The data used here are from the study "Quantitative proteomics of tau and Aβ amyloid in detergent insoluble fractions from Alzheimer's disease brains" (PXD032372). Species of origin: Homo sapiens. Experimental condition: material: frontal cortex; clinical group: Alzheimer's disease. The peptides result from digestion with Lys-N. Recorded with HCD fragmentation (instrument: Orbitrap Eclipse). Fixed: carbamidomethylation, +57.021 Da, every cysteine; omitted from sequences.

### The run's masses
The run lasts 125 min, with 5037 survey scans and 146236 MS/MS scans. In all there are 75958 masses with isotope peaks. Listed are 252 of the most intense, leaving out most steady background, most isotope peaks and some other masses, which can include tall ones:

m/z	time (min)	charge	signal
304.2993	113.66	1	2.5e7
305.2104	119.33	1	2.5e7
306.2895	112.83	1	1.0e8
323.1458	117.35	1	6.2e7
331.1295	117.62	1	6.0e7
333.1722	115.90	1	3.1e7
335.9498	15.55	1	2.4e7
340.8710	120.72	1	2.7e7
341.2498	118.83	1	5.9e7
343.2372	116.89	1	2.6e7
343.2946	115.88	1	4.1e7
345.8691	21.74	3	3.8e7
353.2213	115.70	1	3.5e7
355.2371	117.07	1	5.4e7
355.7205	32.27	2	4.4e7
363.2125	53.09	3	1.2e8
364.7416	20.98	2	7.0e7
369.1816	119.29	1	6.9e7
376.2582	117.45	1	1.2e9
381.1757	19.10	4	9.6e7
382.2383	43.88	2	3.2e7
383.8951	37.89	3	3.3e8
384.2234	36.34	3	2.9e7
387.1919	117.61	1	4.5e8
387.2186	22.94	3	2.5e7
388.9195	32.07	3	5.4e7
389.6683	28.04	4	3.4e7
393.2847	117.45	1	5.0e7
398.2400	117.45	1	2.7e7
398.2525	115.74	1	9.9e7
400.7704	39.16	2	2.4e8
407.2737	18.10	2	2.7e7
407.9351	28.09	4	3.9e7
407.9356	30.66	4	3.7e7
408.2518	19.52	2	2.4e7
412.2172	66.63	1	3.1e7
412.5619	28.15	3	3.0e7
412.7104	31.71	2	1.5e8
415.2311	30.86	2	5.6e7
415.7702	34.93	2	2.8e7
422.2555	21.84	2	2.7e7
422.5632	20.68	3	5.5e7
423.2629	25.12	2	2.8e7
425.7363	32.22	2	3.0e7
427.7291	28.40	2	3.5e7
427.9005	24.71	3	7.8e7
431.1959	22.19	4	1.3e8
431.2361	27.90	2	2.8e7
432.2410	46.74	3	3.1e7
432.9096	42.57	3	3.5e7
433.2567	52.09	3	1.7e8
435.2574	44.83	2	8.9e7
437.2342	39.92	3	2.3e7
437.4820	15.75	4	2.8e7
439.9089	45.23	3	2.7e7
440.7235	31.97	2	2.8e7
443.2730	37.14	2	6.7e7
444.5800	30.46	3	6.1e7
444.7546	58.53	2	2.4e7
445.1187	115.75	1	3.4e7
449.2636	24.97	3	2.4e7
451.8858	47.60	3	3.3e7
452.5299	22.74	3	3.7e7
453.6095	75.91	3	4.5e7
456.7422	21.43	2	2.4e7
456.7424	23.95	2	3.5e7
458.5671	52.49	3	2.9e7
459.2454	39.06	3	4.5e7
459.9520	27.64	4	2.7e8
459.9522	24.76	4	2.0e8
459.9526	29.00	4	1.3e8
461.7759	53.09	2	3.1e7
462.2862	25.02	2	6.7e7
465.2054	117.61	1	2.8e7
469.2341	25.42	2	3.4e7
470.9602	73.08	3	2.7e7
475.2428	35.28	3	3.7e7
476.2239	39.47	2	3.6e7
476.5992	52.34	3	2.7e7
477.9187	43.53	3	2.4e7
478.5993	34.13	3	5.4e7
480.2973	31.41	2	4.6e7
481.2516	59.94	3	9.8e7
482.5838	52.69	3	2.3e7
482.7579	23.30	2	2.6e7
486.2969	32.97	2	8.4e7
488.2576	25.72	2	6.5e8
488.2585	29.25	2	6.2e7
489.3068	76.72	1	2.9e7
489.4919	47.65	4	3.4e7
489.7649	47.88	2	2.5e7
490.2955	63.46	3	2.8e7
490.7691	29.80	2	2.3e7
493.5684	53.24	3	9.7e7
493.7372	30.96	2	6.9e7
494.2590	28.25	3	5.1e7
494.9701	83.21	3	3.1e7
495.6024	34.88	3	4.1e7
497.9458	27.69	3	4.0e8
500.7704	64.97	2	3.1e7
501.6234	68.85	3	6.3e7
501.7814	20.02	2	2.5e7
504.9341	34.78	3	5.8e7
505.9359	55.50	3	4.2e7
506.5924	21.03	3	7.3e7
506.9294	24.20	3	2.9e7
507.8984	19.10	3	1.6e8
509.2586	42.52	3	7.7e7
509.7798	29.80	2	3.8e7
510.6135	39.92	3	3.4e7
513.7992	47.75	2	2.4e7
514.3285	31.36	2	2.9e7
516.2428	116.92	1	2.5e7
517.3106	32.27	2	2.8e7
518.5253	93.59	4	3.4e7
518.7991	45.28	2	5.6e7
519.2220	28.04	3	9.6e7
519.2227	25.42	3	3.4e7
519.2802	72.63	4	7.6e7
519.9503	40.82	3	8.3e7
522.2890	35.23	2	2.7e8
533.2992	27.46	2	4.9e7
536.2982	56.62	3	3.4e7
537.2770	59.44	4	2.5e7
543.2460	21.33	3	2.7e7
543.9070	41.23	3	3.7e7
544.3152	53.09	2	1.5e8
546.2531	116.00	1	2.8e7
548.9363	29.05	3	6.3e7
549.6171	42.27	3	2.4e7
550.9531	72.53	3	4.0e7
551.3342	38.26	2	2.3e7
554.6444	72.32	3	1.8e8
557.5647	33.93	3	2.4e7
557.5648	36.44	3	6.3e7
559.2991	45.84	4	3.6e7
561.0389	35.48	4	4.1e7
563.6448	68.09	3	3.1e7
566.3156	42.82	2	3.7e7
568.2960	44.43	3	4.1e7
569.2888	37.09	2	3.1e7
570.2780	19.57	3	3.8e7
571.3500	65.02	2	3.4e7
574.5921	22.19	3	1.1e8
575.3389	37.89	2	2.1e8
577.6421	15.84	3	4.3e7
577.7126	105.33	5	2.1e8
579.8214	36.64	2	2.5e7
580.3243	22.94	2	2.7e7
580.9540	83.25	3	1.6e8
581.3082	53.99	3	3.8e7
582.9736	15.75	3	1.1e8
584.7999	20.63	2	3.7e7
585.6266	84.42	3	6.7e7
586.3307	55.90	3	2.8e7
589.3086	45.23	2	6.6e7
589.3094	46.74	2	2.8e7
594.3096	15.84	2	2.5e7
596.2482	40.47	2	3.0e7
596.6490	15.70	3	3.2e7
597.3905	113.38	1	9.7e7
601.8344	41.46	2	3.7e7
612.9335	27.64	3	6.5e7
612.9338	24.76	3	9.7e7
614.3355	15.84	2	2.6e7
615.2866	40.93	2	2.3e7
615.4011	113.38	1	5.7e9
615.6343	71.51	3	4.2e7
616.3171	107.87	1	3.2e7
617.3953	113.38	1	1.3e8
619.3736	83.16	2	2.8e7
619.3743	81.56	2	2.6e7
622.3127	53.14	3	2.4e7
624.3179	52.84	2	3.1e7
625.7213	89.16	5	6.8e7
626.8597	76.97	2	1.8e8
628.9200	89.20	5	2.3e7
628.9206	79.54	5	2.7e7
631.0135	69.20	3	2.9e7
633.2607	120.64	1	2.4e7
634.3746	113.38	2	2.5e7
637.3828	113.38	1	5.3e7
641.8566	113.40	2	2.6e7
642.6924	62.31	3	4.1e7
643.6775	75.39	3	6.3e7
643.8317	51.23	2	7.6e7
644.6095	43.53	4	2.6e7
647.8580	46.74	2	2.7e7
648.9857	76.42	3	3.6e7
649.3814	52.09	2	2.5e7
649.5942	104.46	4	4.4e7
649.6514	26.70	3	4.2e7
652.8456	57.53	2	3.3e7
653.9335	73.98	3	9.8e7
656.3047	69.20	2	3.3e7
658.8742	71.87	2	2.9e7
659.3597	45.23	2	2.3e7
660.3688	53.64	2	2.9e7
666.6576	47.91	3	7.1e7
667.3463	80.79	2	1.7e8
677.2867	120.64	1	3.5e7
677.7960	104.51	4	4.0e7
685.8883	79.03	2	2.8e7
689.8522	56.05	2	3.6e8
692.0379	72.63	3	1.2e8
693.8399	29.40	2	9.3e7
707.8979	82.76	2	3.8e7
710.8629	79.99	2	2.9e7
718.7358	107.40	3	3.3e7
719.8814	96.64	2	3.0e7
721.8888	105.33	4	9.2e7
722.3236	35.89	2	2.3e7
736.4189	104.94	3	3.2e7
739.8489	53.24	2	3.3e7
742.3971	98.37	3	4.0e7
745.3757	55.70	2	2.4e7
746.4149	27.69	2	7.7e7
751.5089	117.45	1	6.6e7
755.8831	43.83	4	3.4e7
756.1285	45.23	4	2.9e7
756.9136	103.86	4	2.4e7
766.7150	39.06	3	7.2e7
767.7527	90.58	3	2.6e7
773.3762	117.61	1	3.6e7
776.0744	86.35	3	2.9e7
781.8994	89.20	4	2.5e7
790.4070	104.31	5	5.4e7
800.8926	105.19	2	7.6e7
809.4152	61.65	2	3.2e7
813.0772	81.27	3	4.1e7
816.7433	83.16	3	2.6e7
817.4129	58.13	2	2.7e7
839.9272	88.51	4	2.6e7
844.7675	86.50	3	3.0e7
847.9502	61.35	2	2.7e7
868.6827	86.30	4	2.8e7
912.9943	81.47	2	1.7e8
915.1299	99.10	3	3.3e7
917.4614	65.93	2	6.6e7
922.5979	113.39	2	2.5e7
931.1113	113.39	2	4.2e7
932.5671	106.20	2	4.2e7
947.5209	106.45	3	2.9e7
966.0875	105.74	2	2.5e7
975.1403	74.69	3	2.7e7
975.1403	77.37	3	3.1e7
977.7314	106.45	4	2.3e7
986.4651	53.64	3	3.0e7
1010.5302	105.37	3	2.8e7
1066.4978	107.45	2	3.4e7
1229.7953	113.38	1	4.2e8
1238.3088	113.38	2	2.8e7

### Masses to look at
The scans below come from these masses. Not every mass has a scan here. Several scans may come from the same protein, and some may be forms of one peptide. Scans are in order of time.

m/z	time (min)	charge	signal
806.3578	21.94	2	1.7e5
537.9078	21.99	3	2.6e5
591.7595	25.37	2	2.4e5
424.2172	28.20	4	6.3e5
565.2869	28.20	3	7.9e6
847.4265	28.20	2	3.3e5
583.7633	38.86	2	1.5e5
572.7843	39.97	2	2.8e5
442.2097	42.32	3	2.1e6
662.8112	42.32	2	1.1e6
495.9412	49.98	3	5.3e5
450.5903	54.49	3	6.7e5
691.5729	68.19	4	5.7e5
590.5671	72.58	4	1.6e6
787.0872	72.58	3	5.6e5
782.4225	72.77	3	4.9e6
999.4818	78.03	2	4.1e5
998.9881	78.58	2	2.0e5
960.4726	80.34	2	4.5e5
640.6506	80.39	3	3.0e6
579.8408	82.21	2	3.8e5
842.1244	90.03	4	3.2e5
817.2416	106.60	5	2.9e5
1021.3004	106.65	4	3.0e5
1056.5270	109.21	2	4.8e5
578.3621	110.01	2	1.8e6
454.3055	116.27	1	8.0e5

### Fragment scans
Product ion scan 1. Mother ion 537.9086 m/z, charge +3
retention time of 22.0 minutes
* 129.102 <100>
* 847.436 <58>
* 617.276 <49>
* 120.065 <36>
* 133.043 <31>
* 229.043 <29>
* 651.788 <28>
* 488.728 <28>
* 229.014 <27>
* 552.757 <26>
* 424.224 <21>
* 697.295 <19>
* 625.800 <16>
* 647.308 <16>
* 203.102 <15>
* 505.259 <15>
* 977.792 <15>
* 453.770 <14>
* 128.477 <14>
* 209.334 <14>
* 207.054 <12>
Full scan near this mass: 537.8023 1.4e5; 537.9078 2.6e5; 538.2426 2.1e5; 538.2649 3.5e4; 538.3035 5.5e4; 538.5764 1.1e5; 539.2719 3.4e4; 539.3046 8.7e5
Assignment: KLRSDCESQECVT - 90%
Explained peaks: 120.065 y1, 133.043 C(cam) immonium, 488.728 b8++, 552.757 b9++, 617.276 b10++, 697.295 b11++

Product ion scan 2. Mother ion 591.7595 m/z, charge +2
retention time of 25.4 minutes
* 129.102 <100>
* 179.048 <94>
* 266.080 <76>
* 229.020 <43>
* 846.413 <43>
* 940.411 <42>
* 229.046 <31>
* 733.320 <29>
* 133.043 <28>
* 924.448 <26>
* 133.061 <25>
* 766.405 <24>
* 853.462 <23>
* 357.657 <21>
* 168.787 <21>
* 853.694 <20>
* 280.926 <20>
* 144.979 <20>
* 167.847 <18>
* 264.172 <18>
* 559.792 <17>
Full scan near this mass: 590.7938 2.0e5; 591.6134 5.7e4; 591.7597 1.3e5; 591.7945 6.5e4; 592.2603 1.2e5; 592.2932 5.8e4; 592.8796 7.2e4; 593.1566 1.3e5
Assignment: KAEM(ox)DAAIASC - 90%
Explained peaks: 133.043 C(cam) immonium, 179.048 y1, 266.080 y2, 733.320 b7, 846.413 b8

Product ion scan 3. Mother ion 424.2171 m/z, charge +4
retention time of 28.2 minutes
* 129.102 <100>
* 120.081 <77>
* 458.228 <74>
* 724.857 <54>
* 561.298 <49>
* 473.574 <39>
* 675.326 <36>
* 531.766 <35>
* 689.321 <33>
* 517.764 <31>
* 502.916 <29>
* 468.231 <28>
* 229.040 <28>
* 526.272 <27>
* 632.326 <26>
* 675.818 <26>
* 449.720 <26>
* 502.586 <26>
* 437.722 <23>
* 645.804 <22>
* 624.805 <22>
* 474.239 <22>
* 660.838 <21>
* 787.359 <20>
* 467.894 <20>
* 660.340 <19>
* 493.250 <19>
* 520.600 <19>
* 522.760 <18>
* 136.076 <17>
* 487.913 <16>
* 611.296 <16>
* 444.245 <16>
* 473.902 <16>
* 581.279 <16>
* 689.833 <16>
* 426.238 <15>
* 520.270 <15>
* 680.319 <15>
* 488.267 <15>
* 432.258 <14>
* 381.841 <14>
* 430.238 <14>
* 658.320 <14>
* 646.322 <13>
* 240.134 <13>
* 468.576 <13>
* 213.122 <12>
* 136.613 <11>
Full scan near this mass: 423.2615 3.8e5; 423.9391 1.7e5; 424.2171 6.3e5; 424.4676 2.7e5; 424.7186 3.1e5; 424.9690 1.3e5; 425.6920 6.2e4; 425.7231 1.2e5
Assignment: KEAETRAEFAERSVA - 90%
Explained peaks: 120.081 F immonium, 240.134 b2-H2O, 432.258 y4, 449.720 b8-NH3++, 458.228 b4, 473.574 b12+++, 502.586 b13+++, 502.916 b13+++ isotope, 522.760 b9-H2O++, 531.766 b9++, 561.298 y5, 632.326 y6

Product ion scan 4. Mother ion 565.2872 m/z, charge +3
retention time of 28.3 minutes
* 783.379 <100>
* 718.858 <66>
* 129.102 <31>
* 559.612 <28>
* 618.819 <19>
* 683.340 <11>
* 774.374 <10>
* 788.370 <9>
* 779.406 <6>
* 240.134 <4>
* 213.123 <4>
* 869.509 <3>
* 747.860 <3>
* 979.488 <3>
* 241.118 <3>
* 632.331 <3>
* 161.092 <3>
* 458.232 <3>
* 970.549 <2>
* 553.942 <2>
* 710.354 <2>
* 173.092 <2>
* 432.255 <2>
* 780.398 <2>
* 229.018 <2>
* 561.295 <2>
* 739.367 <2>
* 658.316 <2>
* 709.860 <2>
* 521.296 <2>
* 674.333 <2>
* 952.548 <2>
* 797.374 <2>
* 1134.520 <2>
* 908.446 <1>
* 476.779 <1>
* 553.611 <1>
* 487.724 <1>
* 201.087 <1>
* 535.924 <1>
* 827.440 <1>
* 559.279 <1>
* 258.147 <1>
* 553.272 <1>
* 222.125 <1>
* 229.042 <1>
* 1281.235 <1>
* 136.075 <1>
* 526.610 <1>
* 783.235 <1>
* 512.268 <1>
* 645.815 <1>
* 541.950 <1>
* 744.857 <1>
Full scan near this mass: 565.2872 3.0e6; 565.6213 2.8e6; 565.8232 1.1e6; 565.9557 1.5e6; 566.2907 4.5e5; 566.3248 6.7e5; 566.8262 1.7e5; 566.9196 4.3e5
Same neutral mass as scan 3, at another charge and at about the same time. Recurring here: scan 3's b4, y4, y5 and y6.
Assignment: KEAETRAEFAERSVA - 99%
Explained peaks: 173.092 int. EA-CO, 201.087 int. EA, 240.134 b2-H2O, 241.118 b2-NH3, 258.147 b2, 432.255 y4, 458.232 b4, 559.279 b5, 559.612 prec-NH3+++, 561.295 y5, 618.819 y11++, 632.331 y6, 674.333 y12-H2O++, 683.340 y12++, 709.860 b12++, 710.354 y13-NH3++, 718.858 y13++, 744.857 b13-NH3++, 774.374 y14-H2O++, 779.406 y7, 783.379 y14++, 908.446 y8, 979.488 y9

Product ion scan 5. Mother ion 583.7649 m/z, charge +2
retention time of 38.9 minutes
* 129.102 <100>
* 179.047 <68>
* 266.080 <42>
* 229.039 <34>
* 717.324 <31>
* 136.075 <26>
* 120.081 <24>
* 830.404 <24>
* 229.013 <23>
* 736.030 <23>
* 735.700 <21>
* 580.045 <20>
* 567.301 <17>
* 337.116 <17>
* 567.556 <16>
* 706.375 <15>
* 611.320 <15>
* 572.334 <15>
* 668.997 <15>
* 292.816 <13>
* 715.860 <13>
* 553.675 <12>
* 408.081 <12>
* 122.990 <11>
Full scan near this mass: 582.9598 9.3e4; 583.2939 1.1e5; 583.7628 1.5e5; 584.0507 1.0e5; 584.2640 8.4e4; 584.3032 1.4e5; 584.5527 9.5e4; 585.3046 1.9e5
Against scan 2, this peptide measures about 15.99 Da lighter. Recurring here: that scan's y1 and y2. Moved by the same mass: scan 2's b7 to 717.324.
Assignment: KAEMDAAIASC - 90%
Explained peaks: 179.047 y1, 266.080 y2, 337.116 y3, 717.324 b7, 830.404 b8

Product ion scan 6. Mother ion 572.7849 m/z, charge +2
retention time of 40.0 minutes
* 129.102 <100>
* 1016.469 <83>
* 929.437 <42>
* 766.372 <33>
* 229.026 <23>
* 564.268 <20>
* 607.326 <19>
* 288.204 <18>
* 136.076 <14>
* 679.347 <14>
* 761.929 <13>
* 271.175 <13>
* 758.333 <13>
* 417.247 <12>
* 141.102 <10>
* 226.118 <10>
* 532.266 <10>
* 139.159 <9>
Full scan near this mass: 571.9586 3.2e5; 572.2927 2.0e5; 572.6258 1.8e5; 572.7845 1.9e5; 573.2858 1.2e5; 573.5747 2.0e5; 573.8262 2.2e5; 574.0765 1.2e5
Assignment: KSYSFDEIR - 99%
Explained peaks: 136.076 Y immonium, 271.175 y2-NH3, 288.204 y2, 417.247 y3, 532.266 y4, 564.268 prec-NH3++, 679.347 y5, 766.372 y6, 929.437 y7, 1016.469 y8

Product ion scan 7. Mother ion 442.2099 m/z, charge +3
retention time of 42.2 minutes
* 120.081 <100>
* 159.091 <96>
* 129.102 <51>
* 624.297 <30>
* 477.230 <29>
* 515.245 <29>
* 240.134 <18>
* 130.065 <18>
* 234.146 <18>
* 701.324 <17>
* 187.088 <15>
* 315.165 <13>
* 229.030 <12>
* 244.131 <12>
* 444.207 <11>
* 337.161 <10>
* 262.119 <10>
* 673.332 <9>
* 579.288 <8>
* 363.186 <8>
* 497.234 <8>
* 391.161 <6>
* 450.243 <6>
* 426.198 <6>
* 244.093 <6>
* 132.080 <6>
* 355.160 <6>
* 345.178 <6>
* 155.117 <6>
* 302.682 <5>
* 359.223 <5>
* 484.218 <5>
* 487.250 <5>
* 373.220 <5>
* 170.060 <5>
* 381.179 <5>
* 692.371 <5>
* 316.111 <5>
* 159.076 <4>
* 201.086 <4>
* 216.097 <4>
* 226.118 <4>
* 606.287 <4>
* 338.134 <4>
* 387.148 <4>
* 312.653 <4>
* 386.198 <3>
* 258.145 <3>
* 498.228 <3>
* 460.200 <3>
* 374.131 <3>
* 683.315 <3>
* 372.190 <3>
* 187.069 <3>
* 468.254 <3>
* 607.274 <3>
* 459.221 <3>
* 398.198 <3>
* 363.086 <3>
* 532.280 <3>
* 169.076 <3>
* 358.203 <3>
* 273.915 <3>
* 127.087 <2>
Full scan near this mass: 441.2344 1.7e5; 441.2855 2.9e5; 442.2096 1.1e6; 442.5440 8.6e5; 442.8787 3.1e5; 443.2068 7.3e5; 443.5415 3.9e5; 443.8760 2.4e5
Assignment: KDAEAWFNEKS - 99%
Explained peaks: 120.081 F immonium, 159.076 int. DA-CO, 159.091 W immonium, 187.069 int. DA, 201.086 int. AE, 216.097 int. NE-CO, 226.118 b2-H2O, 234.146 y2, 240.134 int. EK-H2O, 244.093 int. NE, 244.131 b2, 258.145 int. EK, 262.119 int. FN, 312.653 y5++, 315.165 b3, 316.111 int. DAE, 345.178 y3-H2O, 363.186 y3, 372.190 int. NEK, 387.148 int. DAEA, 391.161 int. FNE, 426.198 b4-H2O, 444.207 b4, 459.221 y4-H2O, 460.200 y4-NH3, 477.230 y4, 487.250 a5, 497.234 b5-H2O, 515.245 b5, 606.287 y5-H2O, 607.274 y5-NH3, 624.297 y5, 673.332 a6, 683.315 b6-H2O, 701.324 b6

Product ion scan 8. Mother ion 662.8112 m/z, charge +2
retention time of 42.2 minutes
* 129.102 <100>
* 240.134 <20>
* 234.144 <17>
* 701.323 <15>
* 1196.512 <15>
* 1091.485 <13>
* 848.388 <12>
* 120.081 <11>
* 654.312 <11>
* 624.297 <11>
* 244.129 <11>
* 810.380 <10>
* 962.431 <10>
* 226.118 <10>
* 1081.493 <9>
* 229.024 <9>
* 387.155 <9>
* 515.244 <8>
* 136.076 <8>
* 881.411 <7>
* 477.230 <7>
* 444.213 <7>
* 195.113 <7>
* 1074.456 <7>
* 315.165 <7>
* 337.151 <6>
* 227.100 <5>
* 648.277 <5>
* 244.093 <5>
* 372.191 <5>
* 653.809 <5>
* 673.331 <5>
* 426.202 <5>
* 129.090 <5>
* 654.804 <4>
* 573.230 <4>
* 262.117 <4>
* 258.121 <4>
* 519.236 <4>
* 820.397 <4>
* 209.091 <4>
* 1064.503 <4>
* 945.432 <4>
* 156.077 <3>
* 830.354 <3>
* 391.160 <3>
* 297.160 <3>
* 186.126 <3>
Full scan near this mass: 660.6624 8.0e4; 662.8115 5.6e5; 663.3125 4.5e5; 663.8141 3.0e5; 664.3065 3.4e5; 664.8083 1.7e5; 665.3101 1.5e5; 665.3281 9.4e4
Same neutral mass as scan 7, at another charge and at about the same time. Recurring here: that scan's b2, b3, b4, b5, b6, y2, y4 and y5.
Assignment: KDAEAWFNEKS - 99%
Explained peaks: 120.081 F immonium, 226.118 b2-H2O, 227.100 b2-NH3, 234.144 y2, 244.093 int. NE, 244.129 b2, 258.121 int. AW, 262.117 int. FN, 297.160 b3-H2O, 315.165 b3, 391.160 int. FNE, 426.202 b4-H2O, 444.213 b4, 477.230 y4, 515.244 b5, 519.236 int. AWFN, 624.297 y5, 653.809 prec-H2O++, 673.331 a6, 701.323 b6, 810.380 y6, 820.397 a7, 848.388 b7, 881.411 y7, 962.431 b8, 1074.456 b9-NH3, 1081.493 y9, 1091.485 b9, 1196.512 y10

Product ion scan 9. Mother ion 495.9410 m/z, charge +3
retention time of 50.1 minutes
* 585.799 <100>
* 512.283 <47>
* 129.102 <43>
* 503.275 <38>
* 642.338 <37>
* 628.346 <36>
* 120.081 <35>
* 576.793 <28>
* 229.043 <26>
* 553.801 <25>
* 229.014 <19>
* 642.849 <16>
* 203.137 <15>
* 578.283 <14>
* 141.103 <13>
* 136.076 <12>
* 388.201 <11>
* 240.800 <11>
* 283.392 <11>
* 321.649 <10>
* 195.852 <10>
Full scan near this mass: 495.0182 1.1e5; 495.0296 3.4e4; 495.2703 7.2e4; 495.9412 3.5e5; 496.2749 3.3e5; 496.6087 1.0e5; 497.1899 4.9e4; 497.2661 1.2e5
Assignment: KPSERVPGATM(ox)LLA - 60%
Explained peaks: 203.137 y2, 503.275 b10-H2O++, 512.283 b10++, 576.793 b11-H2O++, 585.799 b11++, 642.338 b12++

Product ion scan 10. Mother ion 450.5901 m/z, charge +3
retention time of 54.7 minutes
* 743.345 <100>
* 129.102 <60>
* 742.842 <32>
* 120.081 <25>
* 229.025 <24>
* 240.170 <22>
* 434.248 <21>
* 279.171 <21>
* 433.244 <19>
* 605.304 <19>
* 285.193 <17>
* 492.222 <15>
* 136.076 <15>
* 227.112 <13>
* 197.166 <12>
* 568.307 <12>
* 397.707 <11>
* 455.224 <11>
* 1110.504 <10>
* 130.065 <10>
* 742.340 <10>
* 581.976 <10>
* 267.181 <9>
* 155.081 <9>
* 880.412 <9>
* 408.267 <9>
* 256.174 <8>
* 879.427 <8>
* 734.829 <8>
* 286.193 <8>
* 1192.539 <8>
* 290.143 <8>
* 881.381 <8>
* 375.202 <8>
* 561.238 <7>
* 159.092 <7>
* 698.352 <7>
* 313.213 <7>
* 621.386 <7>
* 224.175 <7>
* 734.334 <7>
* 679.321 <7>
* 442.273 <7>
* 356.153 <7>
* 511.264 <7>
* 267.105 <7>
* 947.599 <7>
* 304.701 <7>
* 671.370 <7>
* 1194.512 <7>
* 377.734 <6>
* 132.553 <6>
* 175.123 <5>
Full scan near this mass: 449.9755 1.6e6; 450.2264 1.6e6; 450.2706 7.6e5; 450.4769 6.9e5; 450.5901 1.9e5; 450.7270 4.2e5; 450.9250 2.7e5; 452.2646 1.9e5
Assignment: KKWLPELVEHA - 99%
Explained peaks: 129.102 b2++, 159.092 W immonium, 227.112 y2, 240.170 b2-NH3, 356.153 y3, 397.707 y7++, 455.224 y4, 568.307 y5

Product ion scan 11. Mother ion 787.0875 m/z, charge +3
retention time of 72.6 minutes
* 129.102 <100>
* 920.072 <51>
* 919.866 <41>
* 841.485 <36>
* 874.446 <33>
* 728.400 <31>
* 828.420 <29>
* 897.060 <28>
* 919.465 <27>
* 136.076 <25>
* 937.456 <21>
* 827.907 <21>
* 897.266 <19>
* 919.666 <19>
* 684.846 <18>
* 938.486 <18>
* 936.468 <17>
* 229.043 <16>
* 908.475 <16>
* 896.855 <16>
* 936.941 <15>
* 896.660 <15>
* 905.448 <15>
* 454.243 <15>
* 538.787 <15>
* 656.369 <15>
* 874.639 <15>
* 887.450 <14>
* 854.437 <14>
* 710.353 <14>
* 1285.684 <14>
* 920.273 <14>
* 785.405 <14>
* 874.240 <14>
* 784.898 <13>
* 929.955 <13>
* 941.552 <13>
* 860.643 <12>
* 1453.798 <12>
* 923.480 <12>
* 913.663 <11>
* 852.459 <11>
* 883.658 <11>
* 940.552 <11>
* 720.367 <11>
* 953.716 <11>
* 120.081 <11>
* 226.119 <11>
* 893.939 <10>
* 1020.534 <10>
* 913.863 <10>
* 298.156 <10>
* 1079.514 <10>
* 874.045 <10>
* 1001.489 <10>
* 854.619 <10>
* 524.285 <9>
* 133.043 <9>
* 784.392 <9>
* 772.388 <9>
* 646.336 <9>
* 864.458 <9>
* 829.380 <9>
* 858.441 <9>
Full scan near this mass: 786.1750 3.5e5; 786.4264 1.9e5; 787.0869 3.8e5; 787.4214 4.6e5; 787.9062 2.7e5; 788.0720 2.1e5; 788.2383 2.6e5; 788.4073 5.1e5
Assignment: KWIDIHNPATNEVIGRVPQAT - 90%
Explained peaks: 298.156 b2-NH3, 454.243 b7++, 656.369 b5, 710.353 b12++, 728.400 y7, 841.485 y8, 940.552 y9, 941.552 y9 isotope

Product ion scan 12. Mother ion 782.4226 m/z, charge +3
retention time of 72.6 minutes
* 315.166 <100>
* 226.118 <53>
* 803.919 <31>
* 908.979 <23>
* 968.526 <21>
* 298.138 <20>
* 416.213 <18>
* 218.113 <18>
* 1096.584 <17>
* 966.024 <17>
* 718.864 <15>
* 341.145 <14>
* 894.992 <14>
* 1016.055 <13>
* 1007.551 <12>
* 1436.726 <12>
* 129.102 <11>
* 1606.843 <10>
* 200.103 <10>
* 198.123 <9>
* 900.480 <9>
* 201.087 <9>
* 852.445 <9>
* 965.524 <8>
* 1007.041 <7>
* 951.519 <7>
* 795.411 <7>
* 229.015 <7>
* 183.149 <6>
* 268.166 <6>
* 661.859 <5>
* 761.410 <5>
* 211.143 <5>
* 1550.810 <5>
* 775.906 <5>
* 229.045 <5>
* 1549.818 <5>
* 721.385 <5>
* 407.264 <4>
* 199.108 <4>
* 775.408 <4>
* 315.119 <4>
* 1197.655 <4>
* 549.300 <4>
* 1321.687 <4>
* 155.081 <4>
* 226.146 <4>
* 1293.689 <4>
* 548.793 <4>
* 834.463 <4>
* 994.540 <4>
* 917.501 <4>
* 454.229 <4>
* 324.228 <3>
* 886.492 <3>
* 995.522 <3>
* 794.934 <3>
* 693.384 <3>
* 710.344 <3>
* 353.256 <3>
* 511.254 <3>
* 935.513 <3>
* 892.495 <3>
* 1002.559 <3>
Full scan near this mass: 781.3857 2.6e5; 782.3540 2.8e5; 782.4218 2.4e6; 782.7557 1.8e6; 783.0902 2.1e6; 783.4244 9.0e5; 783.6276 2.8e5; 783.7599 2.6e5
Assignment: KNLRVNAGDQPGADLGPLITPQA - 99%
Explained peaks: 155.081 int. PG, 183.149 int. PL-CO, 199.108 int. TP, 200.103 y2-H2O, 201.087 y2-NH3, 211.143 int. PL, 218.113 y2, 226.118 b2-NH3, 268.166 int. LGP, 298.138 y3-NH3, 315.166 y3, 324.228 int. PLI, 341.145 int. DQP, 416.213 y4, 454.229 int. PGADL, 511.254 int. PGADLG, 548.793 b10++, 549.300 b10++ isotope, 710.344 b14-NH3++, 718.864 b14++, 775.408 b15++, 775.906 b15++ isotope, 795.411 b16-NH3++, 803.919 b16++, 852.445 b17++, 900.480 b18-NH3++, 908.979 b18++, 965.524 b19++, 966.024 b19++ isotope, 968.526 b9, 995.522 y20++, 1007.041 b20-H2O++, 1007.551 y10-NH3, 1016.055 b20++, 1096.584 b10, 1321.687 b13, 1436.726 b14, 1549.818 b15, 1550.810 b15 isotope, 1606.843 b16

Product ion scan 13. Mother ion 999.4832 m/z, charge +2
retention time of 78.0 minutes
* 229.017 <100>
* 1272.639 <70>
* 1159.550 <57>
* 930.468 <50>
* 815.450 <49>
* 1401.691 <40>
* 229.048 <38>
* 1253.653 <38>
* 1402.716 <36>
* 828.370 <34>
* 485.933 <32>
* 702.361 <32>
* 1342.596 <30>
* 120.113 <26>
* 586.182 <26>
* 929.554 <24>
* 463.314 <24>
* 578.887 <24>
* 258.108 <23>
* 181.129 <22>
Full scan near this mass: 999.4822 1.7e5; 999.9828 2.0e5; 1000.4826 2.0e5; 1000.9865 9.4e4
Assignment: KELTTEIDNN(deam)IEQISSY - 65% or KELTTEIDN(deam)NIEQISSY - 25%
Localization is not certain.
Explained peaks for the first candidate: 702.361 b6, 815.450 b7, 930.468 b8, 1159.550 b10, 1272.639 b11, 1401.691 b12

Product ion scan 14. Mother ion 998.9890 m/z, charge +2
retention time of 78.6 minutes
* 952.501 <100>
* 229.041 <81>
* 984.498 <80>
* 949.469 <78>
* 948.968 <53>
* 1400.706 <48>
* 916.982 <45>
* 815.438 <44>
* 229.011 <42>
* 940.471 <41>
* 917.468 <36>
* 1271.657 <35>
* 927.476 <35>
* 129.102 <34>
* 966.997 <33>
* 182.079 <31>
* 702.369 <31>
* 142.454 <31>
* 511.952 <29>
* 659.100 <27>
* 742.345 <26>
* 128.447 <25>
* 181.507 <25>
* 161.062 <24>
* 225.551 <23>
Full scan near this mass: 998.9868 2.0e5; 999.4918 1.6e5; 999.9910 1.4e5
Assignment: KELTTEIDNNIEQISSY - 90%
Explained peaks: 182.079 y1, 702.369 b6, 815.438 b7, 1271.657 b11, 1400.706 b12

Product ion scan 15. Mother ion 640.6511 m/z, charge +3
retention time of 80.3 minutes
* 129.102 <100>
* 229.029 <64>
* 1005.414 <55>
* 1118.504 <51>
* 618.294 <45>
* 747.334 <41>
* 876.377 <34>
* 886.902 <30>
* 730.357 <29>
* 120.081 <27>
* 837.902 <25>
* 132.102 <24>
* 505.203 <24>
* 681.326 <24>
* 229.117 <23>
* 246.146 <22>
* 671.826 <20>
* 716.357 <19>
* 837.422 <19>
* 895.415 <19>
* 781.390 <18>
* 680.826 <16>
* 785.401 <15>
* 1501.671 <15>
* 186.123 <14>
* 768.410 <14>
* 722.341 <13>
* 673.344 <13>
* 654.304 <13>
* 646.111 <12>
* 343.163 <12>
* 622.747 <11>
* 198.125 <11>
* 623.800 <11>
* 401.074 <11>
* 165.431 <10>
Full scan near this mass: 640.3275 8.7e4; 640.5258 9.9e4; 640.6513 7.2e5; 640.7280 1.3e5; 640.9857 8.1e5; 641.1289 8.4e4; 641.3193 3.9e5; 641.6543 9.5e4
Assignment: KCSELEEELKNVTNNL - 99%
Explained peaks: 132.102 y1, 229.117 y2-NH3, 246.146 y2, 343.163 y3-NH3, 505.203 b4, 618.294 b5, 623.800 b10++, 671.826 b11-H2O++, 680.826 b11++, 681.326 b11++ isotope, 730.357 b12++, 747.334 b6, 785.401 y7-NH3, 837.902 b14++, 876.377 b7, 1005.414 b8, 1118.504 b9

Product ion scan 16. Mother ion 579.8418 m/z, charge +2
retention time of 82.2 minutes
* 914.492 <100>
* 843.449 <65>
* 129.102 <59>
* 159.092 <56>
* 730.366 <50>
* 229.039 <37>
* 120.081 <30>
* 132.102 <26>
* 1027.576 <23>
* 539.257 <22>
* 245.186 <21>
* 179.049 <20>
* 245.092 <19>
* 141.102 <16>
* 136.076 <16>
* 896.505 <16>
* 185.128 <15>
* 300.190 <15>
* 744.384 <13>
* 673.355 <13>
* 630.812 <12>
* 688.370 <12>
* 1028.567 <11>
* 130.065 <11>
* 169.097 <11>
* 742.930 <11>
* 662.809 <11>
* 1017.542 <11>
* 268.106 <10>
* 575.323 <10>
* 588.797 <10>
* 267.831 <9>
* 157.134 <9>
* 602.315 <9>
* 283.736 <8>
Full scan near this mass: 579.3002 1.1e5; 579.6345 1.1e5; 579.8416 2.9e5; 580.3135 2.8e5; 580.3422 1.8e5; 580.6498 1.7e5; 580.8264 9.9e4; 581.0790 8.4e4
Assignment: KGTDTVAGLALI - 99%
Explained peaks: 132.102 y1, 157.134 int. LA-CO, 169.097 b2-NH3, 185.128 int. LA, 245.186 y2, 602.315 b6, 673.355 b7, 730.366 b8, 843.449 b9, 914.492 b10, 1027.576 b11

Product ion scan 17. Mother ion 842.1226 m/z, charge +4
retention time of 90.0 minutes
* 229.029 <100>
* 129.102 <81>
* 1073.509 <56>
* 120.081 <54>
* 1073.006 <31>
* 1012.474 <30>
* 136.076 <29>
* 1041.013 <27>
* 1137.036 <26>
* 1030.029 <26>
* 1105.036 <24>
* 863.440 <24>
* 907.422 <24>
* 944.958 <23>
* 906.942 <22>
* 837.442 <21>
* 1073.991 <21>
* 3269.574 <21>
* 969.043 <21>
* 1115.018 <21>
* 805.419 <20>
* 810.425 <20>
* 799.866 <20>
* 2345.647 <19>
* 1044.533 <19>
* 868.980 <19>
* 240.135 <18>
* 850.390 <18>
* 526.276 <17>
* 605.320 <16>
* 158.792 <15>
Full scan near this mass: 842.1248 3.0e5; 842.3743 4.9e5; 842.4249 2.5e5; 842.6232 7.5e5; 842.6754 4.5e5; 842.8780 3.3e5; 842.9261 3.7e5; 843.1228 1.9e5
Assignment: no peptide assigned

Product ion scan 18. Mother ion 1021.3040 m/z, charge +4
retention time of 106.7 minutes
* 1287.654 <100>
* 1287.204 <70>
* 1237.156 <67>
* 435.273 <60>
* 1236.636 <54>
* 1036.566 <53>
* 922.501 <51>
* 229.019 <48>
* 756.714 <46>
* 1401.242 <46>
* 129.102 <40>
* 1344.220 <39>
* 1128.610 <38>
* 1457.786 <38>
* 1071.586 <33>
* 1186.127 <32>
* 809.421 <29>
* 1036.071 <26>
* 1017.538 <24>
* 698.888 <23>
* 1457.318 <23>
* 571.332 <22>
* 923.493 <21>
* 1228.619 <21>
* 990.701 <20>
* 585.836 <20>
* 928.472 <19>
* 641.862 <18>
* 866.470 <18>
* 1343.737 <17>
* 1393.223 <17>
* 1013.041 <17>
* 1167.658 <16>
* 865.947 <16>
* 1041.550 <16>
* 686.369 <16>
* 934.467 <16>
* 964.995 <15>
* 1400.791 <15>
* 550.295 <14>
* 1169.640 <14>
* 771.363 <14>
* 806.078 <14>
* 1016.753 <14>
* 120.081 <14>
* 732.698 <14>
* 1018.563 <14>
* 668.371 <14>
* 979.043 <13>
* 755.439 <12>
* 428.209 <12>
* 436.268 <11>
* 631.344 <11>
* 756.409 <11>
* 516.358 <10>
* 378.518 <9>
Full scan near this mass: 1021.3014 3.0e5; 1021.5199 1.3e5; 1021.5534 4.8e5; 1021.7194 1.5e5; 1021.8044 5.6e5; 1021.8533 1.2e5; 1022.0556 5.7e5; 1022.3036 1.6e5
Assignment: KTIDDLKNQILNLTTDNANILLQIDNARLAADDFRL - 90%
Explained peaks: 120.081 F immonium, 435.273 y3, 550.295 y4, 571.332 b15+++, 631.344 y11++, 641.862 b11++, 668.371 b6-H2O, 686.369 b6, 698.888 b12++, 755.439 b13++, 809.421 y14++, 865.947 y15++, 922.501 y16++, 979.043 y17++, 1036.071 y18++, 1036.566 y18++ isotope, 1071.586 y19++, 1128.610 y20++, 1167.658 b21-H2O++, 1169.640 b10, 1186.127 y21++, 1236.636 y22++, 1343.737 y24++

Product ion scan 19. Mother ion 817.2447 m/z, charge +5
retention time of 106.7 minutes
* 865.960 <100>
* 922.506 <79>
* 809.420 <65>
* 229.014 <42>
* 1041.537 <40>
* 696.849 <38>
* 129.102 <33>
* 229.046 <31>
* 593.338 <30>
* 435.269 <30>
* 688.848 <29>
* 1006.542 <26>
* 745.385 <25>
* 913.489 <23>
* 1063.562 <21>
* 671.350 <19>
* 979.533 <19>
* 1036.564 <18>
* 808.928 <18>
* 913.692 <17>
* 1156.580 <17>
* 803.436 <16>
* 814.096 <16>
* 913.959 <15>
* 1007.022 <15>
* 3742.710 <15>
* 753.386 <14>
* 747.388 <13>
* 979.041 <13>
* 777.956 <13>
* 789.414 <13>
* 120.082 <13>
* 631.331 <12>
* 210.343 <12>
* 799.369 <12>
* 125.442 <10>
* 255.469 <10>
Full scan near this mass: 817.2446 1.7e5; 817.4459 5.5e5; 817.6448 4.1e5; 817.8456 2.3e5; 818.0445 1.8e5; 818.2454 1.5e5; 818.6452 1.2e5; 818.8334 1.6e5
The same neutral mass as scan 18, at another charge and at about the same time. The peaks in common include that scan's y3, y11++, y14++, y15++, y16++ and y17++.
Assignment: KTIDDLKNQILNLTTDNANILLQIDNARLAADDFRL - 90%
Explained peaks: 120.082 F immonium, 435.269 y3, 631.331 y11++, 671.350 b18+++, 688.848 y12++, 745.385 y13++, 809.420 y14++, 865.960 y15++, 913.489 y16-H2O++, 922.506 y16++, 979.041 y17++, 1006.542 b18++, 1063.562 b19++

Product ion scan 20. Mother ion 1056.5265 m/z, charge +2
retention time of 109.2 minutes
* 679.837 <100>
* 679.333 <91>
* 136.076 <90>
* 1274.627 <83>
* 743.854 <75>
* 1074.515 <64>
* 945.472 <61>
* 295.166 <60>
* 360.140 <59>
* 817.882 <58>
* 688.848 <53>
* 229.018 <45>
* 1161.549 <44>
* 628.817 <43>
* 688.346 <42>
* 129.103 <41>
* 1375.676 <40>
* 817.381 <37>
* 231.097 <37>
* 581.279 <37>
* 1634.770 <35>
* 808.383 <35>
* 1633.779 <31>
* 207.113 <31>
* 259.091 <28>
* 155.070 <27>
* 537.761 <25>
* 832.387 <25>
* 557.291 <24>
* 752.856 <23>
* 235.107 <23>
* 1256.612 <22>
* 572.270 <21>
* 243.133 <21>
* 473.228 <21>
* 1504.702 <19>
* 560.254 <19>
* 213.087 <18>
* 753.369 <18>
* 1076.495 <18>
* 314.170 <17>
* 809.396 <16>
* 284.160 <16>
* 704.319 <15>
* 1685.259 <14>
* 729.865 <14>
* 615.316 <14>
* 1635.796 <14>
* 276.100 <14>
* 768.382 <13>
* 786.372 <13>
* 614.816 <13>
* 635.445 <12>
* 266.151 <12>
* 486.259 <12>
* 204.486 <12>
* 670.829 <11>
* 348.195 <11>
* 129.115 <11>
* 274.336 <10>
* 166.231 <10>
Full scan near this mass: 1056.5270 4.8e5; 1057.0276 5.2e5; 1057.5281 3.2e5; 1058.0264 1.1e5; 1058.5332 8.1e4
Assignment: KADLEM(ox)QIESLTEELAYL - 99%
Explained peaks: 136.076 Y immonium, 207.113 int. AY-CO, 213.087 int. TE-H2O, 231.097 int. TE, 235.107 int. AY, 243.133 int. LE, 259.091 int. EE, 276.100 int. M(ox)Q, 295.166 y2, 314.170 int. ELA, 360.140 int. TEE, 537.761 b9++, 557.291 b5, 572.270 b10-H2O++, 581.279 b10++, 628.817 b11-H2O++, 679.333 b12-H2O++, 679.837 b12-NH3++, 688.346 b12++, 688.848 b12++ isotope, 704.319 b6, 743.854 b13-H2O++, 752.856 b13++, 808.383 b14-H2O++, 817.381 b14++, 817.882 b14++ isotope, 832.387 b7, 945.472 b8, 1074.515 b9, 1161.549 b10, 1256.612 b11-H2O, 1274.627 b11, 1375.676 b12, 1504.702 b13, 1633.779 b14, 1634.770 b14 isotope

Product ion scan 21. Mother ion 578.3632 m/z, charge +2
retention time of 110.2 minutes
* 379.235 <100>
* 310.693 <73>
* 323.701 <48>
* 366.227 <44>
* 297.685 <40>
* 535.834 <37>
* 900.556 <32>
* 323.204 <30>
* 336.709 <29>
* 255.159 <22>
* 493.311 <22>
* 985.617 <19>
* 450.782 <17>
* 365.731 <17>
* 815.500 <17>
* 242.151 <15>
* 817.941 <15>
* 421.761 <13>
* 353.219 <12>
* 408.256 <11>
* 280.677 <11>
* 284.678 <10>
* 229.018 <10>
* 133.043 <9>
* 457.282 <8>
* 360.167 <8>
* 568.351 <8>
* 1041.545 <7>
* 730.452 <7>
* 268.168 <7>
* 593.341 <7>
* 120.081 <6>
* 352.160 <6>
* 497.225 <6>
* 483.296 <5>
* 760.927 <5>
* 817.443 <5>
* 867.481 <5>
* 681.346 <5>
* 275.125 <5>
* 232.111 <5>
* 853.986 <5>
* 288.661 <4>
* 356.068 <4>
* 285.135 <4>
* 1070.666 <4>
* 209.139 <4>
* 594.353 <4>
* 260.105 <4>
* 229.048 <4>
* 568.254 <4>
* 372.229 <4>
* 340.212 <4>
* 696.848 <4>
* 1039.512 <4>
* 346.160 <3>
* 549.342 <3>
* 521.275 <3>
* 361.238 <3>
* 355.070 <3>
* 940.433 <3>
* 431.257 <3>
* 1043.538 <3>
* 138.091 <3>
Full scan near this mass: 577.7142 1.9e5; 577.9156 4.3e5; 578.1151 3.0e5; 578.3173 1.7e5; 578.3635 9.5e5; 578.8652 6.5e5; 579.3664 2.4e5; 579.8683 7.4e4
Assignment: unidentified
Seems to contain ions of: KLHVDPENFRLLGNVLVCVLAHHFG [z=5] - 360.167 y3, 497.225 y4, 593.341 b5, 681.346 y6, 1039.512 y9

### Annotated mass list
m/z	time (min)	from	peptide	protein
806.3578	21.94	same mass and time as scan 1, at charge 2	KLRSDCESQECVT	LANCL2
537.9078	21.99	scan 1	KLRSDCESQECVT	LANCL2
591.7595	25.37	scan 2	KAEM(ox)DAAIASC	ALDH6A1
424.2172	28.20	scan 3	KEAETRAEFAERSVA	TPM3 (or a close relative)
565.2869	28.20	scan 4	KEAETRAEFAERSVA	TPM3 (or a close relative)
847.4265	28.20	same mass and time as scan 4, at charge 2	KEAETRAEFAERSVA	TPM3 (or a close relative)
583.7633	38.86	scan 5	KAEMDAAIASC	ALDH6A1
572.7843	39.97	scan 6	KSYSFDEIR	NAMPT
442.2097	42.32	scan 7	KDAEAWFNEKS	KRT10 (or a close relative), a contaminant
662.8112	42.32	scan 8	KDAEAWFNEKS	KRT10 (or a close relative), a contaminant
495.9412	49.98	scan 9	KPSERVPGATM(ox)LLA (uncertain)	ALDH6A1, if the peptide is right
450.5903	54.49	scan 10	KKWLPELVEHA	ALDH6A1
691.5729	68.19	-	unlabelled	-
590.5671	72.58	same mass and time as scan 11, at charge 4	KWIDIHNPATNEVIGRVPQAT	ALDH6A1
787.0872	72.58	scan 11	KWIDIHNPATNEVIGRVPQAT	ALDH6A1
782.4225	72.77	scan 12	KNLRVNAGDQPGADLGPLITPQA	ALDH6A1
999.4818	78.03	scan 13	KELTTEIDNN(deam)IEQISSY (site uncertain)	KRT10 (or a close relative), a contaminant
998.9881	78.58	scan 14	KELTTEIDNNIEQISSY	KRT10 (or a close relative), a contaminant
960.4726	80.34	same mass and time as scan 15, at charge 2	KCSELEEELKNVTNNL	TPM3
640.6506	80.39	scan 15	KCSELEEELKNVTNNL	TPM3
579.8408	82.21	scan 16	KGTDTVAGLALI	NAMPT
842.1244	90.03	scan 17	unlabelled	-
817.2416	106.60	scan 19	KTIDDLKNQILNLTTDNANILLQIDNARLAADDFRL	KRT10 (or a close relative), a contaminant
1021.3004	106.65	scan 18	KTIDDLKNQILNLTTDNANILLQIDNARLAADDFRL	KRT10 (or a close relative), a contaminant
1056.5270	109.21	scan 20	KADLEM(ox)QIESLTEELAYL	KRT10 (or a close relative), a contaminant
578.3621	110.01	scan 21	unlabelled	-
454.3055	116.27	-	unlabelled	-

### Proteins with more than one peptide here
- Scans 2, 5, 10, 11 and 12: 4 peptides of Methylmalonate-semialdehyde/malonate-semialdehyde dehydrogenase [acylating], mitochondrial (ALDH6A1, Q02252). These scans cover residues 55-86 and 330-363 of its 535 residues. Scan 9 may belong here too.
- Scans 3, 4 and 15: 2 peptides of Tropomyosin alpha-3 chain (TPM3, P06753). These scans cover residues 190-205 and 234-248 of its 285 residues. 1 of the peptides could also come from a close relative.
- Scans 6 and 16: 2 peptides of Nicotinamide phosphoribosyltransferase (NAMPT, P43490). These scans cover residues 216-227 and 469-477 of its 491 residues.
- Scans 7, 8, 13, 14, 18, 19 and 20: 4 peptides of Keratin, type I cytoskeletal 10 (KRT10, P13645), a common contaminant. These scans cover residues 201-236, 266-283 and 334-361 of its 584 residues. 1 of the peptides could also come from a close relative.